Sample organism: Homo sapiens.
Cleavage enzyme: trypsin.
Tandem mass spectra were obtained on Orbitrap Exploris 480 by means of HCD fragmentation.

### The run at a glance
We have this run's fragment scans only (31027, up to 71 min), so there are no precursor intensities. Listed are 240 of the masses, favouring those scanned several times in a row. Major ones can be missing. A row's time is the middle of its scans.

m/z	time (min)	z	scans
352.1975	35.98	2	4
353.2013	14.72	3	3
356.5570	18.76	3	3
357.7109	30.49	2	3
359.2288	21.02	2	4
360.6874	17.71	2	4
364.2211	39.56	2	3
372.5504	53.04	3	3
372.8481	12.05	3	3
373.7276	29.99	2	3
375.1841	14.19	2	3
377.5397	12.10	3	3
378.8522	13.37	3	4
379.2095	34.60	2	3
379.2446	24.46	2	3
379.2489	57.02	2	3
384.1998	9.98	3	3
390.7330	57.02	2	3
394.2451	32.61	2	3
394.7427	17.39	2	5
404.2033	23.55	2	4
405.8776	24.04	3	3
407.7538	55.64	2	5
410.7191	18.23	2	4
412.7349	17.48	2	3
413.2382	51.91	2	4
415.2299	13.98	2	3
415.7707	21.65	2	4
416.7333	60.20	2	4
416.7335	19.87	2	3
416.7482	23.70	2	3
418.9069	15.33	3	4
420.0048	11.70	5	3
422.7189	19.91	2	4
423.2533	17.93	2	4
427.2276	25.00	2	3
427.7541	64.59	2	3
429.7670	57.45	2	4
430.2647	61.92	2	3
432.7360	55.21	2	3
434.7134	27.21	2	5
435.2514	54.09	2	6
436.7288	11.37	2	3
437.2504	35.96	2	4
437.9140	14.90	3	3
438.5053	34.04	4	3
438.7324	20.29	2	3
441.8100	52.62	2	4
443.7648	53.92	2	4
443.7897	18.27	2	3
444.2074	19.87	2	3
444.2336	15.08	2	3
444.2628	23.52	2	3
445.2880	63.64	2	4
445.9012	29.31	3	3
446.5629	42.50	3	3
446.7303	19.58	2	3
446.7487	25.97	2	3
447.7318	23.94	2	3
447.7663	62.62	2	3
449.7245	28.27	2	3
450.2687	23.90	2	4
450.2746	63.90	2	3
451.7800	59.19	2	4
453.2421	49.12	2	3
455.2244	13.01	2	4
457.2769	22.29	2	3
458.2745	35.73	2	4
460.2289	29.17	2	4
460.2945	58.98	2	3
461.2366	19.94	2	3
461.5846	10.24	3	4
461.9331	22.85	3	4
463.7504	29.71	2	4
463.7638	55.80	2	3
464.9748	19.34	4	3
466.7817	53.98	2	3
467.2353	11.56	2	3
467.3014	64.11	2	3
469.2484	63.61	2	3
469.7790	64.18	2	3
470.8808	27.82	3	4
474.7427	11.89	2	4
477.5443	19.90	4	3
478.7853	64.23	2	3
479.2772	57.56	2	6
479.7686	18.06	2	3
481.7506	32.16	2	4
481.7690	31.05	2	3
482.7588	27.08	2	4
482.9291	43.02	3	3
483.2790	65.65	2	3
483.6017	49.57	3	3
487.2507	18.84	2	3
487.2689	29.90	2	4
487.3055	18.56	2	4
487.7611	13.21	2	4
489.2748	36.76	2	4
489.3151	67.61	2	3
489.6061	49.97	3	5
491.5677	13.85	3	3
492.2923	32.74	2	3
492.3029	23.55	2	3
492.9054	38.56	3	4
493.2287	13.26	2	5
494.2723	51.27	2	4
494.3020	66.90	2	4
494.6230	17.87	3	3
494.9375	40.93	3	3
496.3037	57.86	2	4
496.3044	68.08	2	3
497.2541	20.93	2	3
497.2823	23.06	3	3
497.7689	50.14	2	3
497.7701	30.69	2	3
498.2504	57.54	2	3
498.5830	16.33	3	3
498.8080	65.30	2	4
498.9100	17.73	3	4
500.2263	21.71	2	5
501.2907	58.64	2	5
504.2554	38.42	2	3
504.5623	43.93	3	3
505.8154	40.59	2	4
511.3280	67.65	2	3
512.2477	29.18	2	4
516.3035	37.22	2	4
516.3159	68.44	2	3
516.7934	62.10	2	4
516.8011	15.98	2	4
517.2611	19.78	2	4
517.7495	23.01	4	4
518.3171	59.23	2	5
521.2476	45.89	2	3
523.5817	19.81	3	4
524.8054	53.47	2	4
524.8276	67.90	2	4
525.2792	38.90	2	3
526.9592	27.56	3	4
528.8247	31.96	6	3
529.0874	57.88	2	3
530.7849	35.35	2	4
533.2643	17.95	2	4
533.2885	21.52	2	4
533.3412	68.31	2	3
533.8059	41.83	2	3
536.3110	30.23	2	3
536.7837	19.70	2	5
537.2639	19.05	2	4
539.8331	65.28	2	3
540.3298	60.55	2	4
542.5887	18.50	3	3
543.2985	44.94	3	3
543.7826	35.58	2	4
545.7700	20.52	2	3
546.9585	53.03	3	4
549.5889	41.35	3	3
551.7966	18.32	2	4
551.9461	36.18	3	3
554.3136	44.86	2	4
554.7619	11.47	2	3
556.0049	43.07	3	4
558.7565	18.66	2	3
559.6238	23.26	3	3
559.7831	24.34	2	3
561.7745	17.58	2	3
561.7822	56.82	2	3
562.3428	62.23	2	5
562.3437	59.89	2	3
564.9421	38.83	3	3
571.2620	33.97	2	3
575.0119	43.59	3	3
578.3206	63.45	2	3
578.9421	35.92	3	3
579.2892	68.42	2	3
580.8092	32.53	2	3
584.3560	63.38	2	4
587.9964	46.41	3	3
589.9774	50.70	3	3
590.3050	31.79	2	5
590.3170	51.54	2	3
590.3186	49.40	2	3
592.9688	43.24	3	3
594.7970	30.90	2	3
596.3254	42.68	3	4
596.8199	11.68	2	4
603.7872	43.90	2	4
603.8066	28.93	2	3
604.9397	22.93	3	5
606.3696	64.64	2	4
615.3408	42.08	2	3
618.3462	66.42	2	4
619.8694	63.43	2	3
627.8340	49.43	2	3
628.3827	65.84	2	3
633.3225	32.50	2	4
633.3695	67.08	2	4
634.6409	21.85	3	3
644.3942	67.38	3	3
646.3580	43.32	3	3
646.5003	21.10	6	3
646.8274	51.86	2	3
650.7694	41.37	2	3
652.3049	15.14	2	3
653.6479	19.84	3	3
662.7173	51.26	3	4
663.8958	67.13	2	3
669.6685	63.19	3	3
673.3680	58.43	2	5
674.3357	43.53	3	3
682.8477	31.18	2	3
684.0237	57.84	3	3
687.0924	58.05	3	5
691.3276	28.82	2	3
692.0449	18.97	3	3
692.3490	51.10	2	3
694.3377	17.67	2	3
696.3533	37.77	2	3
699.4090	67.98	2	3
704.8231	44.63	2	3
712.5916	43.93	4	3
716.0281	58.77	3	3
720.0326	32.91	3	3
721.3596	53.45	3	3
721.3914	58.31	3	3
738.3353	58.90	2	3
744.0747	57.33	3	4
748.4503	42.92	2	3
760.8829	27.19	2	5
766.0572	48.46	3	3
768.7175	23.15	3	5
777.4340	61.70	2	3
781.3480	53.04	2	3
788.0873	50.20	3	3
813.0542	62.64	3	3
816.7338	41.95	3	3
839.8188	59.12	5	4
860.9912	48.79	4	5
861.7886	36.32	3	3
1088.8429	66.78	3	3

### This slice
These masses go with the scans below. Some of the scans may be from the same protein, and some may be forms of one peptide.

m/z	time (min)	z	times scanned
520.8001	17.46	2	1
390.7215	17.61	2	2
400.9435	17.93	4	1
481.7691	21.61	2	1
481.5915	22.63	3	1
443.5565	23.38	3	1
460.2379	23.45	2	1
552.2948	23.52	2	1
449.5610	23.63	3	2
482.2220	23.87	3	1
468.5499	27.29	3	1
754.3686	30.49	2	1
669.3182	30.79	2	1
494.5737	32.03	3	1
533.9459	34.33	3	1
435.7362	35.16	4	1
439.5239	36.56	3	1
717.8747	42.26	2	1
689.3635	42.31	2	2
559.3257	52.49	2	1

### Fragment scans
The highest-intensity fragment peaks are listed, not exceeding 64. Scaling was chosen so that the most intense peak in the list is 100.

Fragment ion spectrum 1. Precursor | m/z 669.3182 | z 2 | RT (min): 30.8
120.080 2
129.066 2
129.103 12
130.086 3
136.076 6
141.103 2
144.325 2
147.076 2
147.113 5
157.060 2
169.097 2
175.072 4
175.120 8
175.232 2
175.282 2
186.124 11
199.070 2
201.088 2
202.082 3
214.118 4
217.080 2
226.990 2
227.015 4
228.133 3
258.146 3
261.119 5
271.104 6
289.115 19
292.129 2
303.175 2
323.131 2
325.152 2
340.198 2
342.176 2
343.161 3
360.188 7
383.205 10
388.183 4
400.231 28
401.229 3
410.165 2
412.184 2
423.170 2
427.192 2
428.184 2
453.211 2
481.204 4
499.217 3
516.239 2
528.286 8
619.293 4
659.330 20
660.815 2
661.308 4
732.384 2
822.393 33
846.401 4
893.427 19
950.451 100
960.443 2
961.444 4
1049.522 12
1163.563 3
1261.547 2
Marked peaks:
129.066,GA internal
136.076,imm Y
147.076,a2
157.060,b2-H2O
175.072,b2
175.120,y1
186.124,NV-CO internal
202.082,SN internal
214.118,NV internal
228.133,VGA internal
261.119,a3
271.104,b3-H2O
289.115,b3
292.129,GAY internal
303.175,y3
342.176,NVGA internal
360.188,a4
383.205,y4-NH3
388.183,b4
400.231,y4
423.170,YMQ internal
427.192,b5-H2O
499.217,b6-NH3
516.239,b6
528.286,y5
659.330,y6
822.393,y7
893.427,y8
950.451,y9
1049.522,y10
1163.563,y11
First choice: SSNVGAYMQPGAR
Certainty: high, 99%
From: Tuftelin-interacting protein 11 (TFIP11, Q9UBB9)

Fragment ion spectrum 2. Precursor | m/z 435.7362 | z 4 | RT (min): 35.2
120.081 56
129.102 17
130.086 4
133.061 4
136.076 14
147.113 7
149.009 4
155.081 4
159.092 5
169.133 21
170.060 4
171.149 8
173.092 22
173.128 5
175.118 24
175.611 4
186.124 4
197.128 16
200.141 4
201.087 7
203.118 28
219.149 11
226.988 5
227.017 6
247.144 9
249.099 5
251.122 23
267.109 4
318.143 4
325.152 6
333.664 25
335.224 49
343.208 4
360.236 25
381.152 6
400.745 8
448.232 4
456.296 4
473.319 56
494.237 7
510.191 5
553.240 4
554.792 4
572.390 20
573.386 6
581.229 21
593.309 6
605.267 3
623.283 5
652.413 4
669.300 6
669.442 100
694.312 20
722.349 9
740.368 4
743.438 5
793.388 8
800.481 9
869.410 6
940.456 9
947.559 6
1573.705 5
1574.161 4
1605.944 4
Marked peaks:
120.081,imm F
169.133,PV-CO internal
173.092,a2
175.118,y1
186.124,GK internal
197.128,PV internal
201.087,b2
219.149,VF-CO internal
247.144,VF internal
249.099,EH-H2O internal
267.109,EH internal
335.224,y6(2+)
343.208,y3-NH3
360.236,y3
381.152,EHN internal
400.745,y7(2+)
456.296,y4-NH3
473.319,y4
494.237,EHNI internal
510.191,EEHN internal
553.240,a5
572.390,y5
581.229,b5
652.413,y6-NH3
669.442,y6
694.312,b6
793.388,b7
800.481,y7
940.456,b8
947.559,y8
First choice: AEEHNIVFMPVIGKR
Certainty: high, 99%
From: Tuftelin-interacting protein 11 (TFIP11, Q9UBB9)

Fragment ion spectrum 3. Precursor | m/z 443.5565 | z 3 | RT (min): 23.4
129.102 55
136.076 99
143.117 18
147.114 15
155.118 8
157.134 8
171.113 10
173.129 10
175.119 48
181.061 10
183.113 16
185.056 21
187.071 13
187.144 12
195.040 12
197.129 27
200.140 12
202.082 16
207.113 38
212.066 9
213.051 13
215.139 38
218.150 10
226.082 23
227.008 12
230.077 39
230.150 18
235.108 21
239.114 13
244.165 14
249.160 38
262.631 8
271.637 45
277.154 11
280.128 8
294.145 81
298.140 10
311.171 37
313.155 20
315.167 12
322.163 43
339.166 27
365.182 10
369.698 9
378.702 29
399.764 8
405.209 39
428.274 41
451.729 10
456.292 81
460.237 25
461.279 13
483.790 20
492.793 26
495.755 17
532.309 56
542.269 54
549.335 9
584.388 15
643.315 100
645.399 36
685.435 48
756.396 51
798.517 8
Marked peaks:
136.076,imm Y
175.119,y1
187.144,LT-CO internal
197.129,LT-H2O internal
207.113,AY-CO internal
215.139,LT internal
226.082,b2
235.108,AY internal
239.114,TH internal
249.160,YL-CO internal
262.631,y4-H2O(2+)
271.637,y4(2+)
277.154,YL internal
311.171,a3
313.155,y5-H2O(2+)
322.163,y5(2+)
339.166,b3
369.698,y6-H2O(2+)
378.702,y6(2+)
405.209,y3
460.237,y7(2+)
461.279,IAYL internal
495.755,y8(2+)
542.269,y4
643.315,y5
756.396,y6
First choice: (-18.01)-ENIAYLTHTER
Certainty: medium, 75%
From: Tuftelin-interacting protein 11 (TFIP11, Q9UBB9), if the peptide is right

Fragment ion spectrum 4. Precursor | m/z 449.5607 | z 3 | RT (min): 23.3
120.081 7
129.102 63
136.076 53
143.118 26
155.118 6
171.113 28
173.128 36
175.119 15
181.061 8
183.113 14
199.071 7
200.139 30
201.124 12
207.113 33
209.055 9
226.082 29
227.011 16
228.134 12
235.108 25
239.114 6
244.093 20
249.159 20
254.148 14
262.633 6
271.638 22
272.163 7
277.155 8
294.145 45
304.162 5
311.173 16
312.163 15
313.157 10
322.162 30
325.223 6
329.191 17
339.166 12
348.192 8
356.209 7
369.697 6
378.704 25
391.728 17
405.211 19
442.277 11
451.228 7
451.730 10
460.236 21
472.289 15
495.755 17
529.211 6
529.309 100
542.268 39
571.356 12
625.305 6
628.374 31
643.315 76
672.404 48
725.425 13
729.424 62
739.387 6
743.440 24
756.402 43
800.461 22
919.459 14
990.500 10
Marked peaks:
136.076,imm Y
175.119,y1
226.082,b2-H2O
244.093,b2
262.633,y4-H2O(2+)
271.638,y4(2+)
304.162,y2
313.157,y5-H2O(2+)
322.162,y5(2+)
339.166,b3-H2O
348.192,IAY internal
369.697,y6-H2O(2+)
378.704,y6(2+)
405.211,y3
451.228,y7-H2O(2+)
460.236,y7(2+)
495.755,y8(2+)
542.268,y4
625.305,y5-H2O
643.315,y5
756.402,y6
919.459,y7
990.500,y8
First choice: ENIAYLTHTER
Certainty: high, 99%
From: Tuftelin-interacting protein 11 (TFIP11, Q9UBB9)

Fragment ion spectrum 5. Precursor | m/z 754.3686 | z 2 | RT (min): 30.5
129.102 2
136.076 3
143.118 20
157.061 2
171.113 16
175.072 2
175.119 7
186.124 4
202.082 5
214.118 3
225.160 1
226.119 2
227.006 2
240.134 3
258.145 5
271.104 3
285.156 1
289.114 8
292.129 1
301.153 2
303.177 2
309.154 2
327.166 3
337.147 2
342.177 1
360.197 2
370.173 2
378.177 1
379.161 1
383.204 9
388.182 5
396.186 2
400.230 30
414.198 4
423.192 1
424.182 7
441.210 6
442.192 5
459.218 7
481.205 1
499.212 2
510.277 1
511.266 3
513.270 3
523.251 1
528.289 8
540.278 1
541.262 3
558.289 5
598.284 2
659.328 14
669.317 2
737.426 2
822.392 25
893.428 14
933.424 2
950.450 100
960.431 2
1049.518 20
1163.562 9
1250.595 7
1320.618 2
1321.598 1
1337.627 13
Compared with scan 1, the neutral mass is about 170.10 Da heavier. Shared peaks include scan 1's y4, y5, y6, y7, y8, y9, y10 and y11. Shifted by that mass: that scan's b3 to 459.218 (b5 here), b4 to 558.289 (b6 here).
Marked peaks:
136.076,imm Y
143.118,a2
157.061,SS-H2O internal
171.113,b2
175.072,SS internal
175.119,y1
186.124,NV-CO internal
202.082,SN internal
214.118,NV internal
226.119,QP internal
240.134,b3-H2O
258.145,b3
271.104,SSN-H2O internal
289.114,SSN internal
292.129,GAY internal
301.153,SNV internal
303.177,y3
327.166,b4-H2O
342.177,NVGA internal
383.204,y4-NH3
388.182,VSSN internal
400.230,y4
441.210,b5-H2O
442.192,b5-NH3
459.218,b5
511.266,y5-NH3
528.289,y5
540.278,b6-H2O
541.262,b6-NH3
558.289,b6
598.284,b7-NH3
659.328,y6
669.317,y13(2+)
822.392,y7
893.428,y8
933.424,y9-NH3
950.450,y9
1049.518,y10
1163.562,y11
1250.595,y12
1337.627,y13
First choice: AVSSNVGAYMQPGAR
Certainty: high, 99%
From: Tuftelin-interacting protein 11 (TFIP11, Q9UBB9)

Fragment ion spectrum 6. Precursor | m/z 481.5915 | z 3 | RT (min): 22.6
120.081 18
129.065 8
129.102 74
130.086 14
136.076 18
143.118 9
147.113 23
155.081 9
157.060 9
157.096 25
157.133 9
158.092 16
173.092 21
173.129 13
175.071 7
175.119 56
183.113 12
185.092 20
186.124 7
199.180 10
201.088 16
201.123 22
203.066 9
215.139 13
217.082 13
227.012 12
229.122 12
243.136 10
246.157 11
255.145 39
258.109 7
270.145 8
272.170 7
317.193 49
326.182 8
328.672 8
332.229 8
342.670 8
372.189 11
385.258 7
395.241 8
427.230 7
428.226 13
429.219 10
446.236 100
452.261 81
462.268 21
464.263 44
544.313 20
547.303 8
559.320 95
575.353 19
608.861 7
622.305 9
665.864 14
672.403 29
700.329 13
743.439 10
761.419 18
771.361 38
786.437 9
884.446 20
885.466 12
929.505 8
Marked peaks:
157.096,a2
158.092,y1-NH3
175.119,y1
185.092,b2
246.157,y2
258.109,DAA internal
317.193,y3
427.230,PSNK internal
428.226,y4-H2O
446.236,y4
559.320,y5
672.403,y6
700.329,b7
743.439,y7
771.361,b8
884.446,b9
929.505,y9
First choice: SPSNKDAALLEAAR
Certainty: high, 99%
From: Mitochondrial disaggregase (CLPB, Q9H078)

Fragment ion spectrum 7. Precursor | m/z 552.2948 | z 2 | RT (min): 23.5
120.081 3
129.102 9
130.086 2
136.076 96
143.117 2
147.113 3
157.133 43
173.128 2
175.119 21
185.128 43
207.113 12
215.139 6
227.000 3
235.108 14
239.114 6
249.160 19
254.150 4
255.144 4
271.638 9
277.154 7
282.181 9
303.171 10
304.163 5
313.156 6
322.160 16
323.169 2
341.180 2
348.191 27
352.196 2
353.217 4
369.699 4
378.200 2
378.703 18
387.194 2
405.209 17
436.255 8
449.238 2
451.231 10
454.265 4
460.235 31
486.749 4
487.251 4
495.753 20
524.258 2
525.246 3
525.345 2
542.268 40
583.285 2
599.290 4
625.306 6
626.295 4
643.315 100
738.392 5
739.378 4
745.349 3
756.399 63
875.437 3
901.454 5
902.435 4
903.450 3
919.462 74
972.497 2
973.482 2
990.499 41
Compared with scan 4, the neutral mass is about 243.09 Da lighter. Recurring here: that scan's y5, y5(2+), y6, y6(2+), y7, y7(2+), y8 and y8(2+).
Marked peaks:
136.076,imm Y
157.133,a2
175.119,y1
185.128,b2
207.113,AY-CO internal
215.139,LT internal
235.108,AY internal
239.114,TH internal
249.160,YL-CO internal
271.638,y4(2+)
277.154,YL internal
304.163,y2
313.156,y5-H2O(2+)
322.160,y5(2+)
348.191,b3
352.196,LTH internal
369.699,y6-H2O(2+)
378.200,YLT internal
378.703,y6(2+)
387.194,y3-H2O
405.209,y3
449.238,AYLT internal
451.231,y7-H2O(2+)
460.235,y7(2+)
486.749,y8-H2O(2+)
487.251,y8-H2O(2+) isotope
495.753,y8(2+)
524.258,y4-H2O
525.246,y4-NH3
542.268,y4
625.306,y5-H2O
643.315,y5
738.392,y6-H2O
739.378,y6-NH3
756.399,y6
901.454,y7-H2O
902.435,y7-NH3
919.462,y7
972.497,y8-H2O
973.482,y8-NH3
990.499,y8
First choice: IAYLTHTER
Certainty: high, 99%
From: Tuftelin-interacting protein 11 (TFIP11, Q9UBB9)

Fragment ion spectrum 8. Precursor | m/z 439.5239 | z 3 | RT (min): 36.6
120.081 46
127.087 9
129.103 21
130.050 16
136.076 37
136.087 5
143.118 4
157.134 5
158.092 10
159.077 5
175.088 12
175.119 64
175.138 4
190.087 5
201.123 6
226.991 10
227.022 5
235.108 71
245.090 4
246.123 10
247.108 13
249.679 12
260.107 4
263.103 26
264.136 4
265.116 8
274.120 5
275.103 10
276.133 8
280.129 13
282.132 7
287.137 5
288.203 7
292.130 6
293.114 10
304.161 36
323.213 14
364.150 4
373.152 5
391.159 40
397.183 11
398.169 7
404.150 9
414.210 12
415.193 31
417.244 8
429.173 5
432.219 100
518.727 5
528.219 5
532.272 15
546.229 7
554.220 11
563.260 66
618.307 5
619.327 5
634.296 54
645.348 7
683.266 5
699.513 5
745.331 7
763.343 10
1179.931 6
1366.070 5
Marked peaks:
120.081,imm F
136.076,imm Y
158.092,y1-NH3
175.119,y1
235.108,a2
245.090,b2-H2O
260.107,MQ internal
263.103,b2
264.136,QY-CO internal
265.116,YE-CO internal
275.103,YE-H2O internal
276.133,FQ internal
282.132,y4(2+)
287.137,y2-NH3
292.130,QY internal
293.114,YE internal
304.161,y2
364.150,YEA internal
373.152,b3-H2O
391.159,b3
414.210,y3-H2O
415.193,y3-NH3
432.219,y3
518.727,y8-H2O(2+)
546.229,y4-NH3
554.220,b4
563.260,y4
634.296,y5
683.266,b5
745.331,y6-H2O
763.343,y6
First choice: DFQYEAMQER
Certainty: high, 99%
From: Tuftelin-interacting protein 11 (TFIP11, Q9UBB9)

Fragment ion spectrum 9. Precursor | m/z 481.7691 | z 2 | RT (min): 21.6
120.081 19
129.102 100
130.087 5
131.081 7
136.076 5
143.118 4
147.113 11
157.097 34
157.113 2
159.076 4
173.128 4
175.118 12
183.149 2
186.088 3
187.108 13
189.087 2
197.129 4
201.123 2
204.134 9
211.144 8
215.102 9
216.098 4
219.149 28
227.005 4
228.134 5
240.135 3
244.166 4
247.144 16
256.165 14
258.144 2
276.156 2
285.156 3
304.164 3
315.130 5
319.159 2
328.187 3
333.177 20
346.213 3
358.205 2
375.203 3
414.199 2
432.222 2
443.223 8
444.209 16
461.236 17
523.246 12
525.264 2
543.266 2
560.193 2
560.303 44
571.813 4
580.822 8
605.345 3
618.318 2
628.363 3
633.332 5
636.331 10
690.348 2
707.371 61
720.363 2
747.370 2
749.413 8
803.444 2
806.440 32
Marked peaks:
120.081,imm F
129.102,a2
130.087,y1-NH3
147.113,y1
157.097,b2
186.088,QG internal
219.149,VF-CO internal
228.134,VQ internal
247.144,VF internal
256.165,b3
258.144,y2-H2O
276.156,y2
285.156,VQG internal
315.130,QGE internal
333.177,y3
346.213,VVF internal
375.203,FVQ internal
414.199,VQGE internal
432.222,FVQG internal
443.223,y4-H2O
444.209,y4-NH3
461.236,y4
560.303,y5
690.348,y6-NH3
707.371,y6
806.440,y7
First choice: GVVFVQGEK
Certainty: high, 99%
From: Tuftelin-interacting protein 11 (TFIP11, Q9UBB9)

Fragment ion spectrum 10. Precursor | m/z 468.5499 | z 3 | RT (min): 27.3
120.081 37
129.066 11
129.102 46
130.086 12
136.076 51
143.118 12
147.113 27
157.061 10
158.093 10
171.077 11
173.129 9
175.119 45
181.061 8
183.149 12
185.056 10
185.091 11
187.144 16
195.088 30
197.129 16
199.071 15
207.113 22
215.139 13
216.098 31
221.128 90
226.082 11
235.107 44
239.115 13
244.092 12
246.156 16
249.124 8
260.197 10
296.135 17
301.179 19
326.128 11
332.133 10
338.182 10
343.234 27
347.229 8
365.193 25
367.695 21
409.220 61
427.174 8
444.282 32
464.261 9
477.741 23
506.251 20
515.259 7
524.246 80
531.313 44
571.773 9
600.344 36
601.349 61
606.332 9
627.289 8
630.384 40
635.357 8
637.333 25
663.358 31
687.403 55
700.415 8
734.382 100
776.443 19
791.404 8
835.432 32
Marked peaks:
136.076,imm Y
158.093,y1-NH3
175.119,y1
216.098,a2
226.082,b2-H2O
244.092,b2
246.156,y2
296.135,GHT internal
326.128,MGH internal
367.695,y6(2+)
409.220,y3
427.174,MGHT internal
477.741,y8-H2O(2+)
506.251,y9-H2O(2+)
515.259,y9(2+)
524.246,y4
571.773,y10-H2O(2+)
637.333,y5
734.382,y6
835.432,y7
First choice: NEMGHTPLDYAR
Certainty: high, 99%
From: Mitochondrial disaggregase (CLPB, Q9H078)
Probable co-eluting peptide: LNHVAAGLVSPSLK/3 at m/z 469.28, with y1 147.113, y2 260.197, y3 347.229, b3 365.193, y4 444.282, b4 464.261, y5 531.313, b6 606.332, y6 630.384, b7 663.358, b8 776.443

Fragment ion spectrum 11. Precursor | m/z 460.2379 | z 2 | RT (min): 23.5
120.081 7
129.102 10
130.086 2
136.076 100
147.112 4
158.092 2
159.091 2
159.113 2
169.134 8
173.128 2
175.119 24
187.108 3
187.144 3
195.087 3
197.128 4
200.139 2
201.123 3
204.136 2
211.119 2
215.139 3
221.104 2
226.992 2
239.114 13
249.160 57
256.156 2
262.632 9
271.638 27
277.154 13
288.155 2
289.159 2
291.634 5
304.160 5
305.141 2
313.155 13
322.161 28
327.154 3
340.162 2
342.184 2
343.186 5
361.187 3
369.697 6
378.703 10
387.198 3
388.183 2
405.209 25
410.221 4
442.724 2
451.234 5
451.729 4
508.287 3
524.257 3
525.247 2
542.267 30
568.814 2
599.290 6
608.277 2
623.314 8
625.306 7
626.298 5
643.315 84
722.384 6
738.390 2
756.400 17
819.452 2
Compared with scan 7, this peptide measures about 184.11 Da lighter. Shared peaks include that scan's y2, y3, y4, y4(2+), y5, y5(2+), y6 and y6(2+).
Marked peaks:
136.076,imm Y
158.092,y1-NH3
175.119,y1
187.144,LT-CO internal
197.128,LT-H2O internal
211.119,TH-CO internal
215.139,LT internal
221.104,TH-H2O internal
239.114,TH internal
249.160,a2
262.632,y4-H2O(2+)
271.638,y4(2+)
277.154,b2
304.160,y2
313.155,y5-H2O(2+)
322.161,y5(2+)
340.162,THT internal
369.697,y6-H2O(2+)
378.703,y6(2+)
387.198,y3-H2O
388.183,y3-NH3
405.209,y3
451.234,precursor-H2O(2+)
524.257,y4-H2O
525.247,y4-NH3
542.267,y4
625.306,y5-H2O
643.315,y5
738.390,y6-H2O
756.400,y6
First choice: YLTHTER
Certainty: fairly high, 90%
From: Tuftelin-interacting protein 11 (TFIP11, Q9UBB9)

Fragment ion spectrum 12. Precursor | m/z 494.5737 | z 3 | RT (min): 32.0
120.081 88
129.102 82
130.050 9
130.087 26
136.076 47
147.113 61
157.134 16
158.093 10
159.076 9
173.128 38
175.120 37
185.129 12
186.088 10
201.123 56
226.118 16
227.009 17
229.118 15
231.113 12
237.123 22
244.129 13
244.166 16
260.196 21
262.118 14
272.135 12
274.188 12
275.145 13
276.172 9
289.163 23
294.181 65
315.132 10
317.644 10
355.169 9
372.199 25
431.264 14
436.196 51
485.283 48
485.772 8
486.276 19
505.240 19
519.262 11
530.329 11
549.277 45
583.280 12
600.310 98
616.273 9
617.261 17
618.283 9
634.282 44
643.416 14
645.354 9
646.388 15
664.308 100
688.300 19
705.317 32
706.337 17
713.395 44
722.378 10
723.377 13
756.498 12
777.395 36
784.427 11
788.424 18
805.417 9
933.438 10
Marked peaks:
120.081,imm F
158.093,y1-NH3
175.120,y1
226.118,b2-H2O
244.129,b2
272.135,y2-NH3
275.145,y4(2+)
289.163,y2
315.132,NEA internal
317.644,b5(2+)
372.199,y3-CH4SO
436.196,y3
485.283,y4-CH4SO
505.240,b4
549.277,y4
600.310,y5-CH4SO
616.273,b5-H2O
617.261,b5-NH3
634.282,b5
664.308,y5
688.300,b6-NH3
705.317,b6
713.395,y6-CH4SO
777.395,y6
784.427,y7-CH4SO
933.438,b8
First choice: DKFNEALDIM(+15.99)NR
Certainty: high, 98%
From: Tuftelin-interacting protein 11 (TFIP11, Q9UBB9)

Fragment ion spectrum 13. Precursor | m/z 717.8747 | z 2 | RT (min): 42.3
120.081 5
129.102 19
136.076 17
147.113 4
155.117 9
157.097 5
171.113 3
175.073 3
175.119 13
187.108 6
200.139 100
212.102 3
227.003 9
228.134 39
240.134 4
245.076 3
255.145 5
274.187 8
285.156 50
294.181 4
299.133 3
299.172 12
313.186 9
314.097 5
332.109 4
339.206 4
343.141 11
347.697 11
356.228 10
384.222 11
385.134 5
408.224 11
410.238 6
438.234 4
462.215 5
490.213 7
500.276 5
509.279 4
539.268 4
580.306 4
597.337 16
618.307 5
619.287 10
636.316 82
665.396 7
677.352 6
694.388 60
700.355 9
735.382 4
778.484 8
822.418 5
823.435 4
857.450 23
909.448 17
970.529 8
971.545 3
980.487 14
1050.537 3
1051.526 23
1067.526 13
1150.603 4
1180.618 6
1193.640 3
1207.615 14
Marked peaks:
120.081,imm F
129.102,y1-H2O
147.113,y1
157.097,GV internal
171.113,IG internal
175.073,SS internal
187.108,SV internal
200.139,a2
228.134,b2
285.156,b3
294.181,y2
299.172,GVAA internal
343.141,PMN internal
356.228,a4
384.222,b4
408.224,y3
490.213,PMNF internal
539.268,y4
619.287,y5-NH3
636.316,y5
700.355,b8
735.382,y6
822.418,y7
909.448,y8
980.487,y9
1051.526,y10
1150.603,y11
1207.615,y12
First choice: (+57.02)-GIGVAASSVPMNFK
Certainty: medium, 65%
From: Tuftelin-interacting protein 11 (TFIP11, Q9UBB9), if the peptide is right

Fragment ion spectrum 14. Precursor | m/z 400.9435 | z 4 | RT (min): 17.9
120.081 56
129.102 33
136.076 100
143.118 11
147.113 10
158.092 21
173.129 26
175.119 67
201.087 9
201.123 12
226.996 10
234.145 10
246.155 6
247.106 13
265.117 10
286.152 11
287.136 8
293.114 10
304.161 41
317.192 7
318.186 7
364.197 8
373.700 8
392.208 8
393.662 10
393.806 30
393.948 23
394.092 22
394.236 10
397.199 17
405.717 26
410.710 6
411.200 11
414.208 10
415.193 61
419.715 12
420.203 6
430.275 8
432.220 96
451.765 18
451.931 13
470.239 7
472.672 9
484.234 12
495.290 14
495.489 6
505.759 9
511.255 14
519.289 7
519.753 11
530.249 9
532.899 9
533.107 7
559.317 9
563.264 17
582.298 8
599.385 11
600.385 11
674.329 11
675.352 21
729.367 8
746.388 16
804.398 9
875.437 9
Relative to scan 8, this peptide measures about 284.20 Da heavier. Shared peaks include scan 8's y1, y2, y3 and y4. Shifted by that mass: that scan's b3 to 675.352 (b5 here).
Marked peaks:
120.081,imm F
136.076,imm Y
158.092,y1-NH3
175.119,y1
201.087,EA internal
265.117,YE-CO internal
286.152,y2-H2O
287.136,y2-NH3
293.114,YE internal
304.161,y2
410.710,b6-H2O(2+)
411.200,b6-NH3(2+)
414.208,y3-H2O
415.193,y3-NH3
419.715,b6(2+)
432.220,y3
484.234,b7(2+)
519.753,b8(2+)
563.264,y4
675.352,b5
First choice: RKDFQYEAMQER
Certainty: high, 98%
From: Tuftelin-interacting protein 11 (TFIP11, Q9UBB9)

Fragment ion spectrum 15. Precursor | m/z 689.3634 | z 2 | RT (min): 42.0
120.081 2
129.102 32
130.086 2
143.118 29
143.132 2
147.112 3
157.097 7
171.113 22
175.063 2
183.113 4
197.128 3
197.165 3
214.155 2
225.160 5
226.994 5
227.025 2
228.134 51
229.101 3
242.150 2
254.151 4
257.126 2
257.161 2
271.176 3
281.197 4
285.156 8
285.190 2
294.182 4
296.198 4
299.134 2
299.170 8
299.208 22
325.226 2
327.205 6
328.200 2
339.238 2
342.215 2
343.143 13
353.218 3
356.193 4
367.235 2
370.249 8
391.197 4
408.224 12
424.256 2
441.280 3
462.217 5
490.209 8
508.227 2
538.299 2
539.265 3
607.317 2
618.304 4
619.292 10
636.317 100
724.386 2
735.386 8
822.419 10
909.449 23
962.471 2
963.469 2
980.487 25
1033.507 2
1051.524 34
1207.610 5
Marked peaks:
120.081,imm F
129.102,y1-H2O
130.086,y1-NH3
143.118,a2
147.112,y1
157.097,GV internal
171.113,b2
197.128,VP internal
228.134,b3
229.101,PM internal
242.150,VAA internal
294.182,y2
299.170,GVAA internal
299.208,a4
327.205,b4
343.143,PMN internal
391.197,y3-NH3
408.224,y3
490.209,PMNF internal
538.299,b7-H2O
539.265,y4
619.292,y5-NH3
636.317,y5
735.386,y6
822.419,y7
909.449,y8
962.471,y9-H2O
980.487,y9
1033.507,y10-H2O
1051.524,y10
1207.610,y12
First choice: GIGVAASSVPMNFK
Certainty: high, 99%
From: Tuftelin-interacting protein 11 (TFIP11, Q9UBB9)

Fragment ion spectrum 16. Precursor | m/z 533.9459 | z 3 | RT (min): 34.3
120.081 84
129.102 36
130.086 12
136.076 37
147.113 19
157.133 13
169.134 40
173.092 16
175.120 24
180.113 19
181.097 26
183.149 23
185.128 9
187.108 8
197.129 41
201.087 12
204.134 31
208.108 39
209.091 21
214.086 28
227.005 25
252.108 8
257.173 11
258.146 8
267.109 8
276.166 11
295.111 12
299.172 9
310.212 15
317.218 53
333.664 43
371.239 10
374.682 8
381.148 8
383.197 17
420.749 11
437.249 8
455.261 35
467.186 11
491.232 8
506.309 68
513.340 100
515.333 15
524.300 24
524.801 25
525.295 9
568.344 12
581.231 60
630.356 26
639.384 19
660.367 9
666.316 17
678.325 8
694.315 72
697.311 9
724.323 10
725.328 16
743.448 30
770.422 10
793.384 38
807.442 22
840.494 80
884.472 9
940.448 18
Compared with scan 2, the neutral mass is about 140.10 Da lighter. Recurring here: that scan's b2, b5, b6, b7 and b8. Shifted by that mass: scan 2's y8 to 807.442 (y7 here).
Marked peaks:
120.081,imm F
129.102,y1-H2O
130.086,y1-NH3
147.113,y1
173.092,a2
187.108,y2-NH3
201.087,b2
204.134,y2
257.173,y5(2+)
310.212,PVI internal
317.218,y3
467.186,b4
491.232,VFM(+15.99)P internal
513.340,y5
581.231,b5
666.316,a6
694.315,b6
743.448,y7-CH4SO
793.384,b7
807.442,y7
940.448,b8
First choice: AEEHNIVFM(+15.99)PVIGK
Certainty: high, 99%
From: Tuftelin-interacting protein 11 (TFIP11, Q9UBB9)
Probable co-eluting peptide: ALNMAIPGGPK/2 at m/z 534.80, with b2 185.128, b3 299.172, y5 455.261, y6 568.344, y7 639.384, y8 770.422

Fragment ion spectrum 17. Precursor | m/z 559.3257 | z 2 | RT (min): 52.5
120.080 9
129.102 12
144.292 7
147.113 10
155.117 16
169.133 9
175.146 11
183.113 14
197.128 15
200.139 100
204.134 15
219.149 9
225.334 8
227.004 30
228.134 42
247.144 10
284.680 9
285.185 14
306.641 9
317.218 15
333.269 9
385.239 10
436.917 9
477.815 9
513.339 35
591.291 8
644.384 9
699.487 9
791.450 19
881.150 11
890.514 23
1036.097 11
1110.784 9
Against scan 16, the neutral mass is about 482.18 Da lighter. Recurring here: scan 16's y1, y2, y3 and y5.
Marked peaks:
120.080,imm F
129.102,y1-H2O
147.113,y1
169.133,PV-CO internal
197.128,PV internal
200.139,a2
204.134,y2
219.149,VF-CO internal
228.134,b2
247.144,VF internal
317.218,y3
513.339,y5
644.384,y6
791.450,y7
890.514,y8
First choice: NIVFMPVIGK
Certainty: high, 99%
From: Tuftelin-interacting protein 11 (TFIP11, Q9UBB9)

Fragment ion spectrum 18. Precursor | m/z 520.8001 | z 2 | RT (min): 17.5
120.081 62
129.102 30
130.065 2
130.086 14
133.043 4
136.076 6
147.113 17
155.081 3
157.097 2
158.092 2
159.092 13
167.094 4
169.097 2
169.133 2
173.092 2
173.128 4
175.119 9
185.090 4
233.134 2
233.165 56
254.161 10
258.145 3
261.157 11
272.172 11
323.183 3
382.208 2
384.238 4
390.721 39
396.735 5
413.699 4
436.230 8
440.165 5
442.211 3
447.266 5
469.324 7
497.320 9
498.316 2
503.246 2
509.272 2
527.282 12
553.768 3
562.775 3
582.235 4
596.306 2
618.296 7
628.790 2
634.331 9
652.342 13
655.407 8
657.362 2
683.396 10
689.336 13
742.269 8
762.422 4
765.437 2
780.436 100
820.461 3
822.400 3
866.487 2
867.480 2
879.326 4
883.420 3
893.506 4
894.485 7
Marked peaks:
120.081,imm F
129.102,y1-H2O
130.086,y1-NH3
147.113,y1
155.081,PG internal
233.165,a2
254.161,PR internal
258.145,y2-H2O
261.157,b2
382.208,y7-NH3(2+)
390.721,y7(2+)
447.266,y8(2+)
509.272,y5-H2O
527.282,y5
634.331,PRPPGE internal
683.396,y6
762.422,y7-H2O
765.437,b7
780.436,y7
866.487,a8
893.506,y8
894.485,b8
First choice: FLPRPPGEK
Certainty: high, 98%
From: H/ACA ribonucleoprotein complex subunit 1 (GAR1, Q9NY12)

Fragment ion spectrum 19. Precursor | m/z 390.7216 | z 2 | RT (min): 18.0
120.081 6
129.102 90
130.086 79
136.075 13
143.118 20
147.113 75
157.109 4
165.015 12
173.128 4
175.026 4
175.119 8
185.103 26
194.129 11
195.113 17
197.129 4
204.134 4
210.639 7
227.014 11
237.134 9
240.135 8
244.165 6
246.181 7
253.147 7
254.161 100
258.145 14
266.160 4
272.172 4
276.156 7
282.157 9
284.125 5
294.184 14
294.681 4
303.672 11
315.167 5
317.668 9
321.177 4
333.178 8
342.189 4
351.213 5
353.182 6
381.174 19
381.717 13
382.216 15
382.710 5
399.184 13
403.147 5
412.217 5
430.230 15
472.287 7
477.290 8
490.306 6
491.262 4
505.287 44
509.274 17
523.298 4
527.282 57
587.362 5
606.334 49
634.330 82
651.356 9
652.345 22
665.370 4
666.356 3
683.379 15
Compared with scan 18, the neutral mass is about 260.16 Da lighter. Recurring here: that scan's y1 and y5. Shifted by that mass: that scan's b7 to 505.287 (b5 here), b8 to 634.330 (b6 here).
Marked peaks:
129.102,y1-H2O
130.086,y1-NH3
147.113,y1
195.113,PP internal
237.134,b2-NH3
253.147,b5(2+)
254.161,b2
258.145,y2-H2O
276.156,y2
284.125,PGE internal
315.167,y3-H2O
317.668,b6(2+)
333.178,y3
351.213,b3
381.174,PPGE internal
381.717,precursor-H2O(2+)
412.217,y4-H2O
430.230,y4
477.290,a5
505.287,b5
509.274,y5-H2O
527.282,y5
606.334,a6
634.330,b6
665.370,y6-H2O
666.356,y6-NH3
683.379,y6
First choice: PRPPGEK
Certainty: high, 99%
From: H/ACA ribonucleoprotein complex subunit 1 (GAR1, Q9NY12)

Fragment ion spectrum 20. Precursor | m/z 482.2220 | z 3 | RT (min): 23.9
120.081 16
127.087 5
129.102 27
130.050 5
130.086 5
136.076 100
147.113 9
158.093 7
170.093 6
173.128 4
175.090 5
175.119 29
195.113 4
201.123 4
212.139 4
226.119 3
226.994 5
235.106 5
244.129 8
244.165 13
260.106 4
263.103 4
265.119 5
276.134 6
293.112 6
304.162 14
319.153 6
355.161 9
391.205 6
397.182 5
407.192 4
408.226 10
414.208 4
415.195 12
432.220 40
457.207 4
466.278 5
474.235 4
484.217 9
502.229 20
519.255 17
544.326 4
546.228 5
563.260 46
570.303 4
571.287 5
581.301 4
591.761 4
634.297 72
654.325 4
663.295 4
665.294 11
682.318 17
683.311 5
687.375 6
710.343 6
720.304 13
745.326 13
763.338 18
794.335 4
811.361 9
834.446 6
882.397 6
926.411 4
Compared with scan 8, the neutral mass is about 128.09 Da heavier. Shared peaks include that scan's y1, y2, y3, y4, y5 and y6. Shifted by that mass: scan 8's b3 to 519.255 (b4 here), b4 to 682.318 (b5 here), b5 to 811.361 (b6 here).
Marked peaks:
120.081,imm F
136.076,imm Y
158.093,y1-NH3
175.119,y1
226.119,b2-H2O
235.106,DF-CO internal
244.129,b2
260.106,MQ internal
263.103,DF internal
265.119,YE-CO internal
276.134,FQ internal
293.112,YE internal
304.162,y2
397.182,b6-H2O(2+)
414.208,y3-H2O
415.195,y3-NH3
432.220,y3
502.229,b4-NH3
519.255,b4
546.228,y4-NH3
563.260,y4
634.297,y5
654.325,a5
665.294,b5-NH3
682.318,b5
745.326,y6-H2O
763.338,y6
794.335,b6-NH3
811.361,b6
882.397,b7
926.411,y7
First choice: KDFQYEAMQER
Certainty: high, 99%
From: Tuftelin-interacting protein 11 (TFIP11, Q9UBB9)

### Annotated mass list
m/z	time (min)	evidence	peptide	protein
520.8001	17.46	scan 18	FLPRPPGEK	GAR1
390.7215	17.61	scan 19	PRPPGEK	GAR1
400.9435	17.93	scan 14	RKDFQYEAMQER	TFIP11
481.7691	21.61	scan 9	GVVFVQGEK	TFIP11
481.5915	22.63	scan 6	SPSNKDAALLEAAR	CLPB
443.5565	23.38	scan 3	(-18.01)-ENIAYLTHTER (uncertain)	TFIP11, if the peptide is right
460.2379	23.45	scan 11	YLTHTER	TFIP11
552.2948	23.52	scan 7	IAYLTHTER	TFIP11
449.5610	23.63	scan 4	ENIAYLTHTER	TFIP11
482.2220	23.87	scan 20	KDFQYEAMQER	TFIP11
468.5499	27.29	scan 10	NEMGHTPLDYAR	CLPB
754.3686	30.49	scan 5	AVSSNVGAYMQPGAR	TFIP11
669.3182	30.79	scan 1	SSNVGAYMQPGAR	TFIP11
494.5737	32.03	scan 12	DKFNEALDIM(+15.99)NR	TFIP11
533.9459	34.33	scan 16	AEEHNIVFM(+15.99)PVIGK	TFIP11
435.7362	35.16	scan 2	AEEHNIVFMPVIGKR	TFIP11
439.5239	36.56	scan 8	DFQYEAMQER	TFIP11
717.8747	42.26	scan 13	(+57.02)-GIGVAASSVPMNFK (uncertain)	TFIP11, if the peptide is right
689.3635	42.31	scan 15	GIGVAASSVPMNFK	TFIP11
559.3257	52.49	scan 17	NIVFMPVIGK	TFIP11

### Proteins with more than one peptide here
- Scans 1, 2, 4, 5, 7, 8, 9, 11, 12, 14, 15, 16, 17 and 20: 14 peptides of Tuftelin-interacting protein 11 (TFIP11, Q9UBB9). These scans cover residues 702-751, 761-774, 781-795 and 814-822 of its 837 residues. Scans 3 and 13 may belong here too.
- Scans 6 and 10: 2 peptides of Mitochondrial disaggregase (CLPB, Q9H078). These scans cover residues 130-143 and 296-307 of its 707 residues.
- Scans 18 and 19: 2 peptides of H/ACA ribonucleoprotein complex subunit 1 (GAR1, Q9NY12). These scans cover residues 157-165 of its 217 residues.